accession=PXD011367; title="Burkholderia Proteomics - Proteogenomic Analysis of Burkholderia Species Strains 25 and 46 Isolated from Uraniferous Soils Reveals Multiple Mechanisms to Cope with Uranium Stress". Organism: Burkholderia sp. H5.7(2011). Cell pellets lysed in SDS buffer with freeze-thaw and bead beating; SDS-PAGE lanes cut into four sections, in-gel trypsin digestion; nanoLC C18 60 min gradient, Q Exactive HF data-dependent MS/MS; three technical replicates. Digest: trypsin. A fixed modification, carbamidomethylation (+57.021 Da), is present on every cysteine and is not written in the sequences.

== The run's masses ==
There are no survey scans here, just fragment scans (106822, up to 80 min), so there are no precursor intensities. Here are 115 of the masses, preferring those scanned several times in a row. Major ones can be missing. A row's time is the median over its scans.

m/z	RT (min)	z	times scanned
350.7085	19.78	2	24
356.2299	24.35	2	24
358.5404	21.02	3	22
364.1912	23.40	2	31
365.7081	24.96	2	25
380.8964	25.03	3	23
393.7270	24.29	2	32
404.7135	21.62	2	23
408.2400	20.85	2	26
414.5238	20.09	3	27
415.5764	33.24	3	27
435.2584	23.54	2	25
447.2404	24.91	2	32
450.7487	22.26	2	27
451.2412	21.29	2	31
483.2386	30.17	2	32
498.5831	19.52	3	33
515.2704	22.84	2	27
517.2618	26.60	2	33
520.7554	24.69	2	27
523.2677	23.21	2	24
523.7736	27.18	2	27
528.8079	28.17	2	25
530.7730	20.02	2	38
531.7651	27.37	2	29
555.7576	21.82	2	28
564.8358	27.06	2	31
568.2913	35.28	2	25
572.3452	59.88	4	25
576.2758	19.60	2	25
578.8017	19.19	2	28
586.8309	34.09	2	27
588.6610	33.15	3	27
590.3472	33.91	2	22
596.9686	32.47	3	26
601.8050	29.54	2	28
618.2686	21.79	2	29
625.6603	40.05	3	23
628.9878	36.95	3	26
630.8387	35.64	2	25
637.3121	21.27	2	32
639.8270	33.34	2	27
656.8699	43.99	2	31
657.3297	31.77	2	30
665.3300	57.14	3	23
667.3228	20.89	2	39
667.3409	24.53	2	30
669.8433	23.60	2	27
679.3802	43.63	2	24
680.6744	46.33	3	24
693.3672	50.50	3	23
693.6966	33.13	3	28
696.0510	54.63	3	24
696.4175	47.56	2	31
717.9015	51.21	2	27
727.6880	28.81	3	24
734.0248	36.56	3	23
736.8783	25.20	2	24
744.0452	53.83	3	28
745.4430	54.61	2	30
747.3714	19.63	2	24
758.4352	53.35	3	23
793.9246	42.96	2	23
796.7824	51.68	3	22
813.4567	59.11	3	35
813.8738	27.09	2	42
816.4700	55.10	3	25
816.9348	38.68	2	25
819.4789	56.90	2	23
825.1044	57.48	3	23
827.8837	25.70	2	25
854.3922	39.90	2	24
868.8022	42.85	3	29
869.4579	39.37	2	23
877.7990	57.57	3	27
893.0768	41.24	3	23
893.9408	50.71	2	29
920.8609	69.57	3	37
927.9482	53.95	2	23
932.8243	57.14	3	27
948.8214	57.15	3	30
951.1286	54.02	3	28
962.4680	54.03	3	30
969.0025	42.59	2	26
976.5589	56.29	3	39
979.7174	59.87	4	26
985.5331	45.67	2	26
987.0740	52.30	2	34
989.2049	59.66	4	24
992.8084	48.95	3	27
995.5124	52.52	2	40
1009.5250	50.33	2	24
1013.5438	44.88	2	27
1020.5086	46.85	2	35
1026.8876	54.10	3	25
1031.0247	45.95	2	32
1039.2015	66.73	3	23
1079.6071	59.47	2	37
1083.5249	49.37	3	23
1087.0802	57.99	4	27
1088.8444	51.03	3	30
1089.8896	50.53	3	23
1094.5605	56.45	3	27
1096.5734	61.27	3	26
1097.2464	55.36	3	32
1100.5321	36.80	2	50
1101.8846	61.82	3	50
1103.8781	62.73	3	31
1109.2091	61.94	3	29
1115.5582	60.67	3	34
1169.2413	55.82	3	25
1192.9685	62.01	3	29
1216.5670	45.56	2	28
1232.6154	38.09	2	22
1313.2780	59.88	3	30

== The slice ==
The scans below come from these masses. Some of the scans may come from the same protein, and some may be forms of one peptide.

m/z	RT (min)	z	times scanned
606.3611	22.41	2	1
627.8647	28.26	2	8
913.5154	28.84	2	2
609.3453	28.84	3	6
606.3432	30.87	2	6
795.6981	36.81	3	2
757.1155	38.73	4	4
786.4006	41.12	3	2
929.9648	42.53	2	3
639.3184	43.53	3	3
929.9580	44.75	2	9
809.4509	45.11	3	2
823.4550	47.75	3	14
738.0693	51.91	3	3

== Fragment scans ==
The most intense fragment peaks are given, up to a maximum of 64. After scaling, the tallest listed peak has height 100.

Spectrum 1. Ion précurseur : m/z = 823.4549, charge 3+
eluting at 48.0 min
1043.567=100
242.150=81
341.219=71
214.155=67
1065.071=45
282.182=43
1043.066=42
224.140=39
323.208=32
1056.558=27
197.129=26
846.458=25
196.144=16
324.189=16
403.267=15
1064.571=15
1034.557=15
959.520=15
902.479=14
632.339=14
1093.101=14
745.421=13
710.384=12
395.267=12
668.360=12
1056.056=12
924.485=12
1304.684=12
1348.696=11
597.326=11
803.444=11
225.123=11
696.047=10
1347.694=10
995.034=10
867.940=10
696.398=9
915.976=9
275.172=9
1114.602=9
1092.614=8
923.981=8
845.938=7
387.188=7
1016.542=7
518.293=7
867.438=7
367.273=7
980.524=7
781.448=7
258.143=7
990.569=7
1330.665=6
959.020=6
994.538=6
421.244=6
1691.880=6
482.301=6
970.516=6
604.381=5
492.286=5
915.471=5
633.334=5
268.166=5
Call: unassigned

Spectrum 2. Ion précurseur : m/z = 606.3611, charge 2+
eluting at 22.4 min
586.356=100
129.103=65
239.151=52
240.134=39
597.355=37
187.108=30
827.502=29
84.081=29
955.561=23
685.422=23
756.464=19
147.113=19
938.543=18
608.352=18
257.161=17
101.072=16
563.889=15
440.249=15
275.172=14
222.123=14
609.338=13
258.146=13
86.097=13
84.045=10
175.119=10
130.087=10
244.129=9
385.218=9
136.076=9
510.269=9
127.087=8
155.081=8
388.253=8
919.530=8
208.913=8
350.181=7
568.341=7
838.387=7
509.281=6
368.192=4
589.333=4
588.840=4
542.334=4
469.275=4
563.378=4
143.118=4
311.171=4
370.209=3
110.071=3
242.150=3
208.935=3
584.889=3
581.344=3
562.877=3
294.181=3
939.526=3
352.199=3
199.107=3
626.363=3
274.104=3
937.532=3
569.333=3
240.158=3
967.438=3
Call: QKQAAVPTLQK
Reliability: 99%
Protein: DUF2059 domain-containing protein (C5615_20735, A0A105WKY5, Burkholderia cepacia)
Ion assignments: y1 at 147.11, y2 at 275.17, y3 at 388.25, y5 at 586.36, y6 at 685.42, y7 at 756.46, y8 at 827.50, y9 at 955.56, y10^2 at 542.33, b2 at 257.16, b3 at 385.22, b6 at 626.36, b9 at 937.53, b9^2 at 469.28, y1-H2O at 129.10, y1-NH3 at 130.09, y2-NH3 at 258.15, y5-H2O at 568.34, y5-NH3 at 569.33, y9-NH3 at 938.54, b2-H2O at 239.15, b2-NH3 at 240.13, b3-NH3 at 368.19, b5-H2O at 509.28, b5-NH3 at 510.27, b6-H2O at 608.35, b6-NH3 at 609.34, b9-H2O at 919.53, a1 at 101.07, precursor-H2O^2 at 597.36, int PT at 199.11, int LQ at 242.15, int QAAV at 370.21, int PTLQ at 440.25, imm Q-NH3 at 84.05, imm K-NH3 at 84.08, imm L/I at 86.10

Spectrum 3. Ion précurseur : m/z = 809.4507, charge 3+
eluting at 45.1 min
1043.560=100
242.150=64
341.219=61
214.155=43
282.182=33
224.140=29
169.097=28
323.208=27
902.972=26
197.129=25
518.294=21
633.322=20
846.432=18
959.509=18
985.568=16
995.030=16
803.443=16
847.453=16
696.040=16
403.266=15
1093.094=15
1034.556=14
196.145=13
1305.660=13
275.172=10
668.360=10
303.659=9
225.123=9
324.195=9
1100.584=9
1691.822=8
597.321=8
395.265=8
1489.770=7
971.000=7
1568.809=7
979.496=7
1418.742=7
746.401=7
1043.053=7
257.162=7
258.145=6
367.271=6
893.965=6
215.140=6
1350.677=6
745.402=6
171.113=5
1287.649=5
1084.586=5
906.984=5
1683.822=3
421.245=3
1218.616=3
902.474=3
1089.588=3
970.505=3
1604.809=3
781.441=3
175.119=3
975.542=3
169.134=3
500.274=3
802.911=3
Call: QLVPAILSDALSENKTLN[+0.9840]DKQK
Reliability: 99%
Protein: DUF2059 domain-containing protein (C5615_20735, A0A105WKY5, Burkholderia cepacia)
Ion assignments: y2 at 275.17, y3 at 403.27, y4 at 518.29, y5 at 633.32, y6 at 746.40, y7 at 847.45, y8 at 975.54, y9 at 1089.59, y10 at 1218.62, y11 at 1305.66, y12 at 1418.74, y13 at 1489.77, y13^2 at 745.40, y14 at 1604.81, y14^2 at 802.91, y15 at 1691.82, y15^2 at 846.43, y16^2 at 902.97, y17^2 at 959.51, y18^2 at 995.03, y19^2 at 1043.56, y19^3 at 696.04, y20^2 at 1093.09, b2 at 242.15, b3 at 341.22, y2-H2O at 257.16, y2-NH3 at 258.15, y4-H2O at 500.27, y11-H2O at 1287.65, y16-H2O^2 at 893.97, y19-H2O^2 at 1034.56, y20-NH3^2 at 1084.59, b2-H2O at 224.14, b2-NH3 at 225.12, b3-H2O at 323.21, b3-NH3 at 324.20, b4-NH3 at 421.25, b15-H2O^2 at 781.44, a2 at 214.16, precursor-H2O^3 at 803.44, int PA at 169.10, int VP-CO at 169.13, int VP at 197.13, int TL at 215.14, int PAI at 282.18, int PAIL at 395.27, int PAILSD at 597.32

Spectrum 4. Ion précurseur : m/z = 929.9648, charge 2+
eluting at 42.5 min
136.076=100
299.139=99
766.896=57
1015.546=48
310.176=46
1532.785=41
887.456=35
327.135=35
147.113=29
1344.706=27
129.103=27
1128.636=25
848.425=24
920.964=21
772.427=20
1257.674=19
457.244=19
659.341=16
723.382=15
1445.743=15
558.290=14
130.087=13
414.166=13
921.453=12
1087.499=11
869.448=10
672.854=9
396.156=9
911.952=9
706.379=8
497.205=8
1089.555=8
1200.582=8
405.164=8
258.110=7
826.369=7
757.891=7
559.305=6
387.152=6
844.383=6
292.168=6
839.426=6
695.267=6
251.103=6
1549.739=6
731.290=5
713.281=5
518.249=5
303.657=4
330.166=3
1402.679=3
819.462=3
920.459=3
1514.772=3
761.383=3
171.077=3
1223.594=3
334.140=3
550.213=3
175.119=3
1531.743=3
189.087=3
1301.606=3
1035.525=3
Call: YYSTSEIKDLTTFYK
Reliability: 99%
Protein: DUF2059 domain-containing protein (C5615_20735, A0A105WKY5, Burkholderia cepacia)
Ion assignments: y1 at 147.11, y2 at 310.18, y3 at 457.24, y4 at 558.29, y5 at 659.34, y6 at 772.43, y7 at 887.46, y8 at 1015.55, y9 at 1128.64, y10 at 1257.67, y11 at 1344.71, y11^2 at 672.85, y12 at 1445.74, y12^2 at 723.38, y13 at 1532.79, y13^2 at 766.90, y14^2 at 848.43, b2 at 327.14, b3 at 414.17, b6 at 731.29, b7 at 844.38, b9 at 1087.50, b10 at 1200.58, b12 at 1402.68, b13 at 1549.74, y1-H2O at 129.10, y1-NH3 at 130.09, y2-H2O at 292.17, y7-H2O at 869.45, y13-H2O at 1514.77, y13-H2O^2 at 757.89, y14-H2O^2 at 839.43, b3-H2O at 396.16, b4-H2O at 497.21, b6-H2O at 713.28, b7-H2O at 826.37, b13-H2O at 1531.74, a2 at 299.14, precursor-H2O^2 at 920.96, precursor-NH3^2 at 921.45, int ST-H2O at 171.08, int ST at 189.09, int YS at 251.10, int SEI at 330.17, int STSE at 405.16, imm Y at 136.08

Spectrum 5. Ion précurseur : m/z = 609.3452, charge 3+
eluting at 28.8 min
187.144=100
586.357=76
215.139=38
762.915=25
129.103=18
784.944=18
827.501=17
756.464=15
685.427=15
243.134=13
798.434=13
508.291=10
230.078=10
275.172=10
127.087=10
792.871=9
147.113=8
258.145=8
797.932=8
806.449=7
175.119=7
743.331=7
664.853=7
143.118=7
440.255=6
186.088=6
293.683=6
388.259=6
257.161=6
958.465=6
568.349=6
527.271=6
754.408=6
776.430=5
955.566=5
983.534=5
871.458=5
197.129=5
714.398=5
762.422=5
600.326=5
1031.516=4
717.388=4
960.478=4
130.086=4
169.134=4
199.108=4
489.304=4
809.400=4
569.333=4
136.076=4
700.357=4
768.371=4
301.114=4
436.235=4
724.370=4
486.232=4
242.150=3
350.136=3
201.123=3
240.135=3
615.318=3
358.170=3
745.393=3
Call: unknown

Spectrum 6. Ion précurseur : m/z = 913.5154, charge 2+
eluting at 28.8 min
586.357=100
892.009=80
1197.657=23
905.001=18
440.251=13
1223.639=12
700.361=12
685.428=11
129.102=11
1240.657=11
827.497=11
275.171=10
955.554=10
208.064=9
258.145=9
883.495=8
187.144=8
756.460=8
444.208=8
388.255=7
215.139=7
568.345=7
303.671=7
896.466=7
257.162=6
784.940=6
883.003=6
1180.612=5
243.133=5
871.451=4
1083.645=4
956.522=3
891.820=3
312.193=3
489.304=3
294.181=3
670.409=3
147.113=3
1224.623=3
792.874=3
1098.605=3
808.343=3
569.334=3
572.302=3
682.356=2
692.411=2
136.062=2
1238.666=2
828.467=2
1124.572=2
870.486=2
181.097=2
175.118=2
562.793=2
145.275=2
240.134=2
Against scan 2, the neutral mass is about 614.31 Da heavier. The peaks in common include scan 2's y1, y2, y3, y5, y6, y7, y8 and y9. Moved by the same mass: scan 2's b6 to 1240.66 (b11 here).
Call: TLNDKQK[+43.0058]QAAVPTLQK
Reliability: 90%
Protein: DUF2059 domain-containing protein (C5615_20735, A0A105WKY5, Burkholderia cepacia)
Ion assignments: y1 at 147.11, y2 at 275.17, y3 at 388.26, y4 at 489.30, y5 at 586.36, y6 at 685.43, y7 at 756.46, y8 at 827.50, y9 at 955.55, b2 at 215.14, b4 at 444.21, b5 at 572.30, b6 at 700.36, b11 at 1240.66, y1-H2O at 129.10, y2-H2O at 257.16, y2-NH3 at 258.15, y5-H2O at 568.35, y5-NH3 at 569.33, b6-H2O at 682.36, b10-NH3 at 1124.57, b10-NH3^2 at 562.79, b11-NH3 at 1223.64, a2 at 187.14, precursor-NH3^2 at 905.00, int PTL-H2O at 294.18, int PTL at 312.19, int PTLQ at 440.25

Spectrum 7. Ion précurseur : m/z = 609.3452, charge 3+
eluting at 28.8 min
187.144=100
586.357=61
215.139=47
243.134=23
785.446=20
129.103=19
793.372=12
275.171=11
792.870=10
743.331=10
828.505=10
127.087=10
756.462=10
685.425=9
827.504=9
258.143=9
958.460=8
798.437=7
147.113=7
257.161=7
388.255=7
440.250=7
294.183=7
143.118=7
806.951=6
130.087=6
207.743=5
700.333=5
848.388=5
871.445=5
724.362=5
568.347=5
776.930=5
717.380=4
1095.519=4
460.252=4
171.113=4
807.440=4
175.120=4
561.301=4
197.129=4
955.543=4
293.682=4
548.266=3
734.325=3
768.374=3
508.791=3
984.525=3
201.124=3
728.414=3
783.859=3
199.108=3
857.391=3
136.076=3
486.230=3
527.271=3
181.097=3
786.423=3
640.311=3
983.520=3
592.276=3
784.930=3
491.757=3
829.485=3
Call: TLNDK[+43.0058]QKQAAVPTLQK
Reliability: 45%
Alternatives: TLNDKQK[+43.0058]QAAVPTLQK, 40%; other, 15%
The site of the modification is ambiguous.
Protein: DUF2059 domain-containing protein (C5615_20735, A0A105WKY5, Burkholderia cepacia)
Ion assignments, taking the likeliest candidate: y1 at 147.11, y2 at 275.17, y3 at 388.26, y5 at 586.36, y5^2 at 293.68, y6 at 685.43, y7 at 756.46, y8 at 827.50, b2 at 215.14, y1-H2O at 129.10, y1-NH3 at 130.09, y2-H2O at 257.16, y2-NH3 at 258.14, y5-H2O at 568.35, b2-H2O at 197.13, b8-NH3^2 at 491.76, b9-NH3^2 at 527.27, a2 at 187.14, int AV-CO at 143.12, int AV at 171.11, int PT-H2O at 181.10, int PT at 199.11, int PTLQ at 440.25

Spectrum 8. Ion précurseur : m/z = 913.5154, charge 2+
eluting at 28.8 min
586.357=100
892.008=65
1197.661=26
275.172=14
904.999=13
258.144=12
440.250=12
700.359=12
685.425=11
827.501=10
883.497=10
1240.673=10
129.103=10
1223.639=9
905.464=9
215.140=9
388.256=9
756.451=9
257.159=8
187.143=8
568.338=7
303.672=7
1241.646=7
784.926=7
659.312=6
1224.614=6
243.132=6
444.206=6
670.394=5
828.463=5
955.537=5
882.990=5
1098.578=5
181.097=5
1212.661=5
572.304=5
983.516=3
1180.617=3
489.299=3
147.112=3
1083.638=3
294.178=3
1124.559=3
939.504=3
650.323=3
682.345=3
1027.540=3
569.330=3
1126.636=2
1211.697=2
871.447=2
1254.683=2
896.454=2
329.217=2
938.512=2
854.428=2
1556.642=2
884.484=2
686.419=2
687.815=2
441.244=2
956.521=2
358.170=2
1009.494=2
Same precursor as scan 6 and at about the same time. Shared peaks include scan 6's y1, y2, y3, y4, y5, y6, y7 and y8.
Call: TLNDKQK[+43.0058]QAAVPTLQK
Reliability: 85%
Alternatives: other, 15%
Protein: DUF2059 domain-containing protein (C5615_20735, A0A105WKY5, Burkholderia cepacia)
Ion assignments: y1 at 147.11, y2 at 275.17, y3 at 388.26, y4 at 489.30, y5 at 586.36, y6 at 685.43, y7 at 756.45, y8 at 827.50, y10 at 1126.64, b2 at 215.14, b4 at 444.21, b5 at 572.30, b6 at 700.36, b7 at 871.45, b11 at 1240.67, y1-H2O at 129.10, y2-H2O at 257.16, y2-NH3 at 258.14, y5-H2O at 568.34, y5-NH3 at 569.33, y9-NH3 at 938.51, b6-H2O at 682.35, b7-NH3 at 854.43, b10-NH3 at 1124.56, b11-NH3 at 1223.64, a2 at 187.14, precursor-NH3^2 at 905.00, int NDK at 358.17, int PTLQ at 440.25

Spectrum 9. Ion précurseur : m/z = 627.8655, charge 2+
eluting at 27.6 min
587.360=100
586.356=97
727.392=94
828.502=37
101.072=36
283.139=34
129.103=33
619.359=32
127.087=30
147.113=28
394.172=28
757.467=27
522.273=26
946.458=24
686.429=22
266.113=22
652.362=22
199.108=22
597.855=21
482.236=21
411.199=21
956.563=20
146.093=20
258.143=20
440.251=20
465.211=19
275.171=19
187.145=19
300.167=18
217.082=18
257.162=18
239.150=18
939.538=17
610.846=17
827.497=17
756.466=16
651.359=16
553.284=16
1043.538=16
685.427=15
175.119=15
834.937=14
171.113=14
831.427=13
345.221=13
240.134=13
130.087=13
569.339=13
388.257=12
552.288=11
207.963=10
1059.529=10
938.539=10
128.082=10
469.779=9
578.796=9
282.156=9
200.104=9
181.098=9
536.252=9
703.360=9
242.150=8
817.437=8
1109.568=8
Compared with scan 2, this peptide measures about 43.01 Da heavier. Shared peaks include that scan's y1, y2, y3, y5, y6, y7 and y8. Moved by the same mass: that scan's b2 to 300.17.
Call: QK[+43.0058]QAAVPTLQK
Reliability: 90%
Protein: DUF2059 domain-containing protein (C5615_20735, A0A105WKY5, Burkholderia cepacia)
Ion assignments: y1 at 147.11, y2 at 275.17, y3 at 388.26, y5 at 586.36, y6 at 685.43, y7 at 756.47, y8 at 827.50, b2 at 300.17, y1-H2O at 129.10, y1-NH3 at 130.09, y2-H2O at 257.16, y2-NH3 at 258.14, y5-NH3 at 569.34, y9-NH3 at 938.54, b2-H2O at 282.16, b2-NH3 at 283.14, b3-NH3 at 411.20, b4-NH3 at 482.24, b5-H2O at 552.29, b6-H2O at 651.36, a1 at 101.07, precursor-NH3^2 at 619.36, int AAV at 242.15, int PTLQ at 440.25

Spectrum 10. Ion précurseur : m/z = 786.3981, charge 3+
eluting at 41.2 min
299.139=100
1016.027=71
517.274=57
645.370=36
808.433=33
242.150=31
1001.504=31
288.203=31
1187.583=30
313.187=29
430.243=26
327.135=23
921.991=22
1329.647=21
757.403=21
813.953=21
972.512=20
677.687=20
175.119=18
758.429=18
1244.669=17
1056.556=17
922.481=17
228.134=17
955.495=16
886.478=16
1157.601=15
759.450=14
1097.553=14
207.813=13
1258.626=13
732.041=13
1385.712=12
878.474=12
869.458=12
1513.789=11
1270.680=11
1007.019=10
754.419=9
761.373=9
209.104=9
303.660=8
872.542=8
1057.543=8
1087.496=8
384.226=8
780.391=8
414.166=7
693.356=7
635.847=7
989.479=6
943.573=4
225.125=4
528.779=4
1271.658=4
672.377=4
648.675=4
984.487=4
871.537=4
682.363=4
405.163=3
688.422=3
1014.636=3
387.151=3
Against scan 4, the neutral mass is about 498.26 Da heavier. Recurring here: scan 4's b2, b3 and b9. Shifted by that mass: scan 4's y1 to 645.37 (y6 here), y2 to 808.43 (y7 here), y3 to 955.50 (y8 here), y4 to 1056.56 (y9 here), y5 to 1157.60 (y10 here).
Call: YYSTSEIKDLTTFYKSPTGR
Reliability: 99%
Protein: DUF2059 domain-containing protein (C5615_20735, A0A105WKY5, Burkholderia cepacia)
Ion assignments: y1 at 175.12, y4 at 430.24, y5 at 517.27, y6 at 645.37, y7 at 808.43, y8 at 955.50, y9 at 1056.56, y9^2 at 528.78, y10 at 1157.60, y11 at 1270.68, y11^2 at 635.85, y12 at 1385.71, y12^2 at 693.36, y13 at 1513.79, y13^2 at 757.40, y14^2 at 813.95, y15^2 at 878.47, y16^2 at 921.99, y17^2 at 972.51, y17^3 at 648.68, y18^2 at 1016.03, y18^3 at 677.69, y19^2 at 1097.55, y19^3 at 732.04, b2 at 327.14, b3 at 414.17, b9 at 1087.50, y15-H2O^2 at 869.46, y18-H2O^2 at 1007.02, a2 at 299.14, precursor-H2O^3 at 780.39, int STSE at 405.16
Further peaks fit a co-eluting peptide: LQAAWDQGNLADIR, charge 2, m/z 785.90; its peaks: b2 at 242.15, y2 at 288.20, b3 at 313.19, b4 at 384.23, y8 at 886.48, y9 at 1001.50, y10 at 1187.58, y11 at 1258.63

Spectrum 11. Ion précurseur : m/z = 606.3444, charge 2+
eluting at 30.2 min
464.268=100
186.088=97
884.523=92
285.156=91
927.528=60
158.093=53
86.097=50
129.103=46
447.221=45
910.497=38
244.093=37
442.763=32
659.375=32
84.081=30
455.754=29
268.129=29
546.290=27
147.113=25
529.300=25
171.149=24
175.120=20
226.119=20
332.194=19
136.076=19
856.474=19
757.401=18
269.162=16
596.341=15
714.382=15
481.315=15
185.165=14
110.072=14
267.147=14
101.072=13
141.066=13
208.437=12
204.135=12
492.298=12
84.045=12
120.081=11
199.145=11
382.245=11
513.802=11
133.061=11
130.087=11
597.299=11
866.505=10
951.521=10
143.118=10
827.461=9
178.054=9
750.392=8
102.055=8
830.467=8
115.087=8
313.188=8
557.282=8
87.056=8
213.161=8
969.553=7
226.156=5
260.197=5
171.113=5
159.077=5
Call: NAVPK[+43.0058]LVDGAGK
Reliability: 90%
Protein: DUF2059 domain-containing protein (C5615_20735, A0A105WKY5, Burkholderia cepacia)
Ion assignments: y1 at 147.11, y2 at 204.14, y4 at 332.19, y5 at 447.22, y6 at 546.29, y7 at 659.38, y9 at 927.53, y9^2 at 464.27, y10^2 at 513.80, b2 at 186.09, b3 at 285.16, y1-H2O at 129.10, y1-NH3 at 130.09, y9-NH3 at 910.50, y9-NH3^2 at 455.75, b3-H2O at 267.15, b3-NH3 at 268.13, a1 at 87.06, a2 at 158.09, int AV-CO at 143.12, int AV at 171.11, int LV-CO at 185.17, int LV at 213.16, int DGA at 244.09, int PK[+43.0058] at 269.16, int PK[+43.0058]L at 382.25, int VPK[+43.0058]L at 481.32, int PK[+43.0058]LVD at 596.34, imm K-NH3 at 84.08, imm L/I at 86.10

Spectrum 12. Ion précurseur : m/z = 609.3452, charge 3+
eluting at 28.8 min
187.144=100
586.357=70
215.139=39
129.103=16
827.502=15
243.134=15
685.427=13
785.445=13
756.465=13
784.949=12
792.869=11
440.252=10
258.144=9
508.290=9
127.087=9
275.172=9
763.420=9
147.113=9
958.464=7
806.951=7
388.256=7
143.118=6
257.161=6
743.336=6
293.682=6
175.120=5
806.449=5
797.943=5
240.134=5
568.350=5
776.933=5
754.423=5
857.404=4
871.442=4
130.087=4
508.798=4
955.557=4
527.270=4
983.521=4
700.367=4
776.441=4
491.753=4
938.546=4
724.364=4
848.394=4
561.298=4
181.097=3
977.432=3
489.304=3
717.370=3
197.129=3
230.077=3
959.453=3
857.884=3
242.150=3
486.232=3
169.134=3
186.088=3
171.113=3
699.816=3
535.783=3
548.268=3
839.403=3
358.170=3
Call: unknown

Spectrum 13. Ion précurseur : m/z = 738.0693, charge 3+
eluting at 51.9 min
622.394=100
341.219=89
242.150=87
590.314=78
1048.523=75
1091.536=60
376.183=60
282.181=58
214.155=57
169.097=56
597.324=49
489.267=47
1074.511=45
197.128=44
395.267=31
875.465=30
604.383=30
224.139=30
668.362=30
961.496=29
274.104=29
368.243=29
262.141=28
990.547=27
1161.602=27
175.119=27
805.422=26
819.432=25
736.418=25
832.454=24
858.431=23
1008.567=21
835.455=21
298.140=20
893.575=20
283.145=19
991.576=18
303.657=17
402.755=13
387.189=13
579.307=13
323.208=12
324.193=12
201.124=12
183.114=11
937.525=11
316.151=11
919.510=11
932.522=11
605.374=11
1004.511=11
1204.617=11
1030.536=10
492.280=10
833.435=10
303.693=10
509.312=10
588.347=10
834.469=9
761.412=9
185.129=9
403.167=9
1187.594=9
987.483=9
Against scan 3, this peptide measures about 214.14 Da lighter. Shared peaks include that scan's b2 and b3. Shifted by that mass: scan 3's y8 to 761.41 (y6 here), y11 to 1091.54 (y9 here), y12 to 1204.62 (y10 here).
Call: QLVPAILSDALSENK[+43.0058]TLNDK
Reliability: 90%
Protein: DUF2059 domain-containing protein (C5615_20735, A0A105WKY5, Burkholderia cepacia)
Ion assignments: y2 at 262.14, y3 at 376.18, y4 at 489.27, y5 at 590.31, y6 at 761.41, y7 at 875.47, y8 at 1004.51, y9 at 1091.54, y10 at 1204.62, b2 at 242.15, b3 at 341.22, b5 at 509.31, b6 at 622.39, b9 at 937.53, b10 at 1008.57, y7-NH3 at 858.43, y8-NH3 at 987.48, y9-NH3 at 1074.51, y10-NH3 at 1187.59, b2-H2O at 224.14, b3-H2O at 323.21, b3-NH3 at 324.19, b5-NH3 at 492.28, b6-H2O at 604.38, b6-NH3 at 605.37, a2 at 214.16, int PA at 169.10, int LS-H2O at 183.11, int AI at 185.13, int VP at 197.13, int LS at 201.12, int SDA at 274.10, int PAI at 282.18, int LSD-H2O at 298.14, int LSD at 316.15, int LSDA at 387.19, int PAIL at 395.27, int PAILSD at 597.32

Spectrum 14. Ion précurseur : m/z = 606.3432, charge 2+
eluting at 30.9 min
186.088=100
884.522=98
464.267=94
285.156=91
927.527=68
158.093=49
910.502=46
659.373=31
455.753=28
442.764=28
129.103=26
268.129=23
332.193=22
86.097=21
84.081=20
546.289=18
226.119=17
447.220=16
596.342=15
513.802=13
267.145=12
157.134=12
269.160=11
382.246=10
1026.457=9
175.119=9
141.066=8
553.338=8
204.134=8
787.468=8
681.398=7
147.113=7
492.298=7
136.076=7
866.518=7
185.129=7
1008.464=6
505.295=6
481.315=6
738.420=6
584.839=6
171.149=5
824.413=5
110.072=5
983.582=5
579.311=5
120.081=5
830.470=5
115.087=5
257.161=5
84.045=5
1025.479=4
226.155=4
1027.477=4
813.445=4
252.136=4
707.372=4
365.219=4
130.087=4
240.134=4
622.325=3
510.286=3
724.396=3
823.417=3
The same precursor as scan 11. Shared peaks include that scan's y2, y4, y5, y6, y7, y9, y9^2 and y10^2.
Call: NAVPK[+43.0058]LVDGAGK
Reliability: 90%
Protein: DUF2059 domain-containing protein (C5615_20735, A0A105WKY5, Burkholderia cepacia)
Ion assignments: y1 at 147.11, y2 at 204.13, y4 at 332.19, y5 at 447.22, y6 at 546.29, y7 at 659.37, y8 at 830.47, y9 at 927.53, y9^2 at 464.27, y10^2 at 513.80, b2 at 186.09, b3 at 285.16, y1-H2O at 129.10, y1-NH3 at 130.09, y8-NH3 at 813.45, y9-NH3 at 910.50, y9-NH3^2 at 455.75, b3-H2O at 267.15, b3-NH3 at 268.13, a2 at 158.09, a3 at 257.16, int PK[+43.0058] at 269.16, int PK[+43.0058]L at 382.25, int VPK[+43.0058]L at 481.32, int PK[+43.0058]LVD at 596.34, imm K-NH3 at 84.08, imm L/I at 86.10

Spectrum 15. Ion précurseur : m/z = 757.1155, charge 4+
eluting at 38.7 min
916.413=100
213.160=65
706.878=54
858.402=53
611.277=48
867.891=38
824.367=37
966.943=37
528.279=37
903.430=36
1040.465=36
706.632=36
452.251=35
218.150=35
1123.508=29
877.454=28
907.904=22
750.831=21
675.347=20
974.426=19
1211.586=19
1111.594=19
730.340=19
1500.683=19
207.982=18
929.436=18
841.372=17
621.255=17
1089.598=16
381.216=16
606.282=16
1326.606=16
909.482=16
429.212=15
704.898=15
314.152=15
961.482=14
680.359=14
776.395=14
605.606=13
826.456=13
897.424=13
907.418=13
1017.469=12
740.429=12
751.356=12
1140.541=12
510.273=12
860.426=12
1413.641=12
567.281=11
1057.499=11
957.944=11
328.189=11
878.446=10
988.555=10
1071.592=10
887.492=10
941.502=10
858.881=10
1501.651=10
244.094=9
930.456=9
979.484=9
Call: LVDGAGKVFSTQAFNNDAMQAQYDAYAK with an M+2 precursor
Reliability: 85%
Alternatives: other, 15%
Ion assignments: y2 at 218.15, y3 at 381.22, y4 at 452.25, y5 at 567.28, y6 at 730.34, y7 at 858.40, y8 at 929.44, y9 at 1057.50, b2 at 213.16, b3 at 328.19, b8 at 740.43, b9 at 887.49, y7-NH3 at 841.37, y9-NH3 at 1040.47, int DGA at 244.09

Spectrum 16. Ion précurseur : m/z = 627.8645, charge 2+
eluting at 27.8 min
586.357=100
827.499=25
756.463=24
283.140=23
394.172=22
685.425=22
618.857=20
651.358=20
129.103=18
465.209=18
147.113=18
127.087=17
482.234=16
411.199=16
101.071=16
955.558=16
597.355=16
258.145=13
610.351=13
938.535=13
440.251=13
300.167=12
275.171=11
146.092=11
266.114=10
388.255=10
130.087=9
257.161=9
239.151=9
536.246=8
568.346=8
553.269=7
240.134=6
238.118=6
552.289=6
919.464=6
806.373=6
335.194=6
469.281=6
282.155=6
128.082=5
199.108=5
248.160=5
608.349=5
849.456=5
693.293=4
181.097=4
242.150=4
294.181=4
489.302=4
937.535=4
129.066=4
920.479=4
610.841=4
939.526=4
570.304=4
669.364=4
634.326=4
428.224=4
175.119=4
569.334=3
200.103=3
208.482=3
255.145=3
The same precursor as scan 9 and at about the same time. Shared peaks include that scan's b2, y1, y2, y3, y5, y6, y7 and y8.
Call: QK[+43.0058]QAAVPTLQK
Reliability: 90%
Protein: DUF2059 domain-containing protein (C5615_20735, A0A105WKY5, Burkholderia cepacia)
Ion assignments: y1 at 147.11, y2 at 275.17, y3 at 388.26, y4 at 489.30, y5 at 586.36, y6 at 685.43, y7 at 756.46, y8 at 827.50, y9 at 955.56, b2 at 300.17, b3 at 428.22, b5 at 570.30, b6 at 669.36, y1-H2O at 129.10, y1-NH3 at 130.09, y2-H2O at 257.16, y2-NH3 at 258.15, y5-H2O at 568.35, y5-NH3 at 569.33, y9-NH3 at 938.54, y9-H2O^2 at 469.28, b2-H2O at 282.16, b2-NH3 at 283.14, b3-NH3 at 411.20, b4-NH3 at 482.23, b5-H2O at 552.29, b5-NH3 at 553.27, b6-H2O at 651.36, b8-H2O at 849.46, a1 at 101.07, precursor-H2O^2 at 618.86, int PT-H2O at 181.10, int PT at 199.11, int QA at 200.10, int LQ at 242.15, int PTLQ at 440.25

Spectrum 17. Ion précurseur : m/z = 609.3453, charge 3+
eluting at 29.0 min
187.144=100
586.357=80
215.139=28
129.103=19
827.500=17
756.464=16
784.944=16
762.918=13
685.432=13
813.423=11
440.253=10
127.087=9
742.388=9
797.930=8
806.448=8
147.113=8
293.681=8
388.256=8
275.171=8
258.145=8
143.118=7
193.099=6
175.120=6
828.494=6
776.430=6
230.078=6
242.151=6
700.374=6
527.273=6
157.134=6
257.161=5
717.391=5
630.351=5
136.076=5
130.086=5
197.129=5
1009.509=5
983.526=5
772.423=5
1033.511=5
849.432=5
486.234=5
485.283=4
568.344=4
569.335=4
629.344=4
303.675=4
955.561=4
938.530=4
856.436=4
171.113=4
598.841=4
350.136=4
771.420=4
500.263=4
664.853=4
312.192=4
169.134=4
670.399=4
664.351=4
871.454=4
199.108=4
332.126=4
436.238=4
The same neutral mass as scan 6, in a different charge state and at about the same time. The peaks in common include scan 6's y1, y2, y3, y5, y6, y7, y8 and y9.
Call: TLNDKQK[+43.0058]QAAVPTLQK
Reliability: 85%
Alternatives: other, 15%
Protein: DUF2059 domain-containing protein (C5615_20735, A0A105WKY5, Burkholderia cepacia)
Ion assignments: y1 at 147.11, y2 at 275.17, y3 at 388.26, y5 at 586.36, y5^2 at 293.68, y6 at 685.43, y7 at 756.46, y8 at 827.50, y9 at 955.56, y14^2 at 806.45, b2 at 215.14, b6 at 700.37, b7 at 871.45, b7^2 at 436.24, b8^2 at 500.26, b14^2 at 776.43, y1-H2O at 129.10, y1-NH3 at 130.09, y2-H2O at 257.16, y2-NH3 at 258.15, y5-H2O at 568.34, y5-NH3 at 569.34, y9-NH3 at 938.53, y14-NH3^2 at 797.93, b2-H2O at 197.13, b9-NH3^2 at 527.27, a2 at 187.14, int AV-CO at 143.12, int AV at 171.11, int PT at 199.11, int ND at 230.08, int LQ at 242.15, int PTL at 312.19, int PTLQ at 440.25, int NDKQ at 486.23

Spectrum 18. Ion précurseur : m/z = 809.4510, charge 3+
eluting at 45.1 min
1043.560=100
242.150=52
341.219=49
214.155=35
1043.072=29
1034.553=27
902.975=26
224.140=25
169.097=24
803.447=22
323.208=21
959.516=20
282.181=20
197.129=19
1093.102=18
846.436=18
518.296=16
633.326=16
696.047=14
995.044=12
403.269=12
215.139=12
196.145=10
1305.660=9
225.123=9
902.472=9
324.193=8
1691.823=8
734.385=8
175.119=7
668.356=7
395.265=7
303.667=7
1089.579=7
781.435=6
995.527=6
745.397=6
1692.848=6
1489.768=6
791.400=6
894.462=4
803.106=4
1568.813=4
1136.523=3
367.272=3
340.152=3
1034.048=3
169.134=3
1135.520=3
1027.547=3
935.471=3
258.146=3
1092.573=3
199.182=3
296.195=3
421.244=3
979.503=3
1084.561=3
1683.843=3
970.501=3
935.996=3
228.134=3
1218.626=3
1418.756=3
The same precursor as scan 3 and at about the same time. Shared peaks include scan 3's y15, y15^2, y16^2, y17^2, y18^2, y19^2, y19^3 and y20^2.
Call: QLVPAILSDALSENKTLN[+0.9840]DKQK
Reliability: 95%
Protein: DUF2059 domain-containing protein (C5615_20735, A0A105WKY5, Burkholderia cepacia)
Ion assignments: y3 at 403.27, y4 at 518.30, y5 at 633.33, y9 at 1089.58, y10 at 1218.63, y11 at 1305.66, y12 at 1418.76, y13 at 1489.77, y13^2 at 745.40, y15 at 1691.82, y15^2 at 846.44, y16^2 at 902.98, y17^2 at 959.52, y18^2 at 995.04, y19^2 at 1043.56, y19^3 at 696.05, y20^2 at 1093.10, b2 at 242.15, b3 at 341.22, y2-NH3 at 258.15, y16-NH3^2 at 894.46, y19-H2O^2 at 1034.55, y20-NH3^2 at 1084.56, b2-H2O at 224.14, b2-NH3 at 225.12, b3-H2O at 323.21, b3-NH3 at 324.19, b4-NH3 at 421.24, b15-H2O^2 at 781.44, a2 at 214.16, precursor-H2O^3 at 803.45, int PA at 169.10, int VP-CO at 169.13, int VP at 197.13, int TL at 215.14, int PAI at 282.18, int PAIL at 395.27

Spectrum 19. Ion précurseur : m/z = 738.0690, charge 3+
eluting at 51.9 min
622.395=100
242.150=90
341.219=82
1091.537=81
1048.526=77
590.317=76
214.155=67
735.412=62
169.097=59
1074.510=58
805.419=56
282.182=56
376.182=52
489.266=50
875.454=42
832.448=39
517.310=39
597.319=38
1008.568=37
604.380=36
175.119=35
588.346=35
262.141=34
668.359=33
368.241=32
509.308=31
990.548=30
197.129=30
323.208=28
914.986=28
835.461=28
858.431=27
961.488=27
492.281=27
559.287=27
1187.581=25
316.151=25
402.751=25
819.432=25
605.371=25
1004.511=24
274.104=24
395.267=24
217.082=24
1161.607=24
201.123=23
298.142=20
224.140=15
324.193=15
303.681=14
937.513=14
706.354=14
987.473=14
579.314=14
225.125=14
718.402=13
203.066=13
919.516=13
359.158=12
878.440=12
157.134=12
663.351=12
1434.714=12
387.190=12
The same neutral mass and time as scan 13, whose b10, y2, y3, y4, y5, y7, y8 and y9 recur. So this is probably the same peptide, although on its own this scan gives no match.
Call: unidentified

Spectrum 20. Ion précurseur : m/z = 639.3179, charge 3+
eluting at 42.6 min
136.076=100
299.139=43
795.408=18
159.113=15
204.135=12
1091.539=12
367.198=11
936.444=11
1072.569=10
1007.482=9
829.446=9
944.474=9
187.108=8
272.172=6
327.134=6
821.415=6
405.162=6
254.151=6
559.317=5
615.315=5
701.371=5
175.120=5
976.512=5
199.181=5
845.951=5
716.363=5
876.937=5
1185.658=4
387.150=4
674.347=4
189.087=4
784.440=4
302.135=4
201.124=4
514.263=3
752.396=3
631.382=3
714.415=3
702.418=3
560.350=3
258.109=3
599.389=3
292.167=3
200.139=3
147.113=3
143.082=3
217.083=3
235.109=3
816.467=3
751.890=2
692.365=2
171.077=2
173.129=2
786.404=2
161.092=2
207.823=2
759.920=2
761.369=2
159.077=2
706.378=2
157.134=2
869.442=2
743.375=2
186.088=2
Call: not identified

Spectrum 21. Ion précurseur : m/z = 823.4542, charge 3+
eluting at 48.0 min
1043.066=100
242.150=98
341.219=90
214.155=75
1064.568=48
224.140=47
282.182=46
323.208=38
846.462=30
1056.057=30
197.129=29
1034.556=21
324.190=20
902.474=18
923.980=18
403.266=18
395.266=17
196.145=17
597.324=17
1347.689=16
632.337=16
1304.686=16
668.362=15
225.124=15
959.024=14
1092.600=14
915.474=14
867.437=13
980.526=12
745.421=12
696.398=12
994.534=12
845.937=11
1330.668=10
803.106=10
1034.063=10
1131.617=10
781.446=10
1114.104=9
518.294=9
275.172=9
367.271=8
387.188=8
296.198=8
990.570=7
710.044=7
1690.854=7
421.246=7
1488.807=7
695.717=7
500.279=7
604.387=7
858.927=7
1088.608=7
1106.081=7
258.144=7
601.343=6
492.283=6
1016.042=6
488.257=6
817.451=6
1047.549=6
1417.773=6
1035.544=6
Call: no peptide assigned

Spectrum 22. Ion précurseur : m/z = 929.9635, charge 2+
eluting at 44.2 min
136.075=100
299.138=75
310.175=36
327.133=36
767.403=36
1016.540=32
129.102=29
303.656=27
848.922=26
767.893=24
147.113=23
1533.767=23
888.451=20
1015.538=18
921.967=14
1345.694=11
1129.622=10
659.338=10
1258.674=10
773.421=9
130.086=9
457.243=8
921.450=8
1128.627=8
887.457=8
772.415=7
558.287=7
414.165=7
The same precursor as scan 4, but 2 min later. Shared peaks include scan 4's y2, y3, y4, y5, y6, y7, y8 and y9.
Call: YYSTSEIKDLTTFYK
Reliability: 99%
Protein: DUF2059 domain-containing protein (C5615_20735, A0A105WKY5, Burkholderia cepacia)
Ion assignments: y1 at 147.11, y2 at 310.18, y3 at 457.24, y4 at 558.29, y5 at 659.34, y6 at 772.42, y7 at 887.46, y8 at 1015.54, y9 at 1128.63, b2 at 327.13, b3 at 414.17, y1-H2O at 129.10, y1-NH3 at 130.09, a2 at 299.14, precursor-NH3^2 at 921.45, imm Y at 136.08, y9 isotope at 1129.62

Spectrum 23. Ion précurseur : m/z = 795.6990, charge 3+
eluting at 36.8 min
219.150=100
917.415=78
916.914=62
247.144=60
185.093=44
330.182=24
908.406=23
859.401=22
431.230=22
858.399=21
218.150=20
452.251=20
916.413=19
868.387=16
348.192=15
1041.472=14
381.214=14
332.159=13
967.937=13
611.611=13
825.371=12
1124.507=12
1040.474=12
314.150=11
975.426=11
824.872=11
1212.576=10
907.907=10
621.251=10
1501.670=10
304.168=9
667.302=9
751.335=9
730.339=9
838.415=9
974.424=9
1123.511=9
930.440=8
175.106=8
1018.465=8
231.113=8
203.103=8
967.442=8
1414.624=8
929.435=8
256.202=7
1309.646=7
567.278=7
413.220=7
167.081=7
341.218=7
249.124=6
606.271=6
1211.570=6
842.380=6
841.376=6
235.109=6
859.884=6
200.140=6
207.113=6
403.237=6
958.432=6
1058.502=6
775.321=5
Call: VFSTQAFNNDAMQAQYDAYAK with an M+2 precursor
Reliability: 85%
Alternatives: VFGTQQFQNDAMSAQYDAYAK with an M+2 precursor, 5%
The fragments do not clearly separate these candidates.
Ion assignments, taking the likeliest candidate: y2 at 218.15, y3 at 381.21, y4 at 452.25, y5 at 567.28, y6 at 730.34, y7 at 858.40, y8 at 929.44, b2 at 247.14, b10 at 1124.51, y2-H2O at 200.14, y7-NH3 at 841.38, y9-NH3 at 1040.47, a2 at 219.15, y7-NH3 isotope at 842.38, y7 isotope at 859.40, y8 isotope at 930.44, y9-NH3 isotope at 1041.47

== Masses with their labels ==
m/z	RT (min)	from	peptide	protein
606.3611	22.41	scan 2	QKQAAVPTLQK	DUF2059 domain-containing protein (A0A105WKY5)
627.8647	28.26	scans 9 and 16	QK[+43.0058]QAAVPTLQK	DUF2059 domain-containing protein (A0A105WKY5)
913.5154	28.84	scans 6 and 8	TLNDKQK[+43.0058]QAAVPTLQK	DUF2059 domain-containing protein (A0A105WKY5)
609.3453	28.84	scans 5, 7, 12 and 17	TLNDKQK[+43.0058]QAAVPTLQK	DUF2059 domain-containing protein (A0A105WKY5)
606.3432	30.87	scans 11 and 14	NAVPK[+43.0058]LVDGAGK	DUF2059 domain-containing protein (A0A105WKY5)
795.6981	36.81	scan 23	VFSTQAFNNDAMQAQYDAYAK with an M+2 precursor	-
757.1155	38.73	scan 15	LVDGAGKVFSTQAFNNDAMQAQYDAYAK with an M+2 precursor	-
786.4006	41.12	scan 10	YYSTSEIKDLTTFYKSPTGR	DUF2059 domain-containing protein (A0A105WKY5)
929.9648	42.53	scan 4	YYSTSEIKDLTTFYK	DUF2059 domain-containing protein (A0A105WKY5)
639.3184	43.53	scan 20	unassigned	-
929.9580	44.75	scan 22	YYSTSEIKDLTTFYK	DUF2059 domain-containing protein (A0A105WKY5)
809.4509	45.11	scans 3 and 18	QLVPAILSDALSENKTLN[+0.9840]DKQK	DUF2059 domain-containing protein (A0A105WKY5)
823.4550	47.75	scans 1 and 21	unassigned	-
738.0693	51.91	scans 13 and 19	QLVPAILSDALSENK[+43.0058]TLNDK	DUF2059 domain-containing protein (A0A105WKY5)

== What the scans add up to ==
- Scans 2, 3, 4, 6, 7, 8, 9, 10, 11, 13, 14, 16, 17, 18 and 22: 7 peptides of DUF2059 domain-containing protein (C5615_20735, A0A105WKY5, Burkholderia cepacia). These scans cover residues 72-114 and 136-155 of its 199 residues.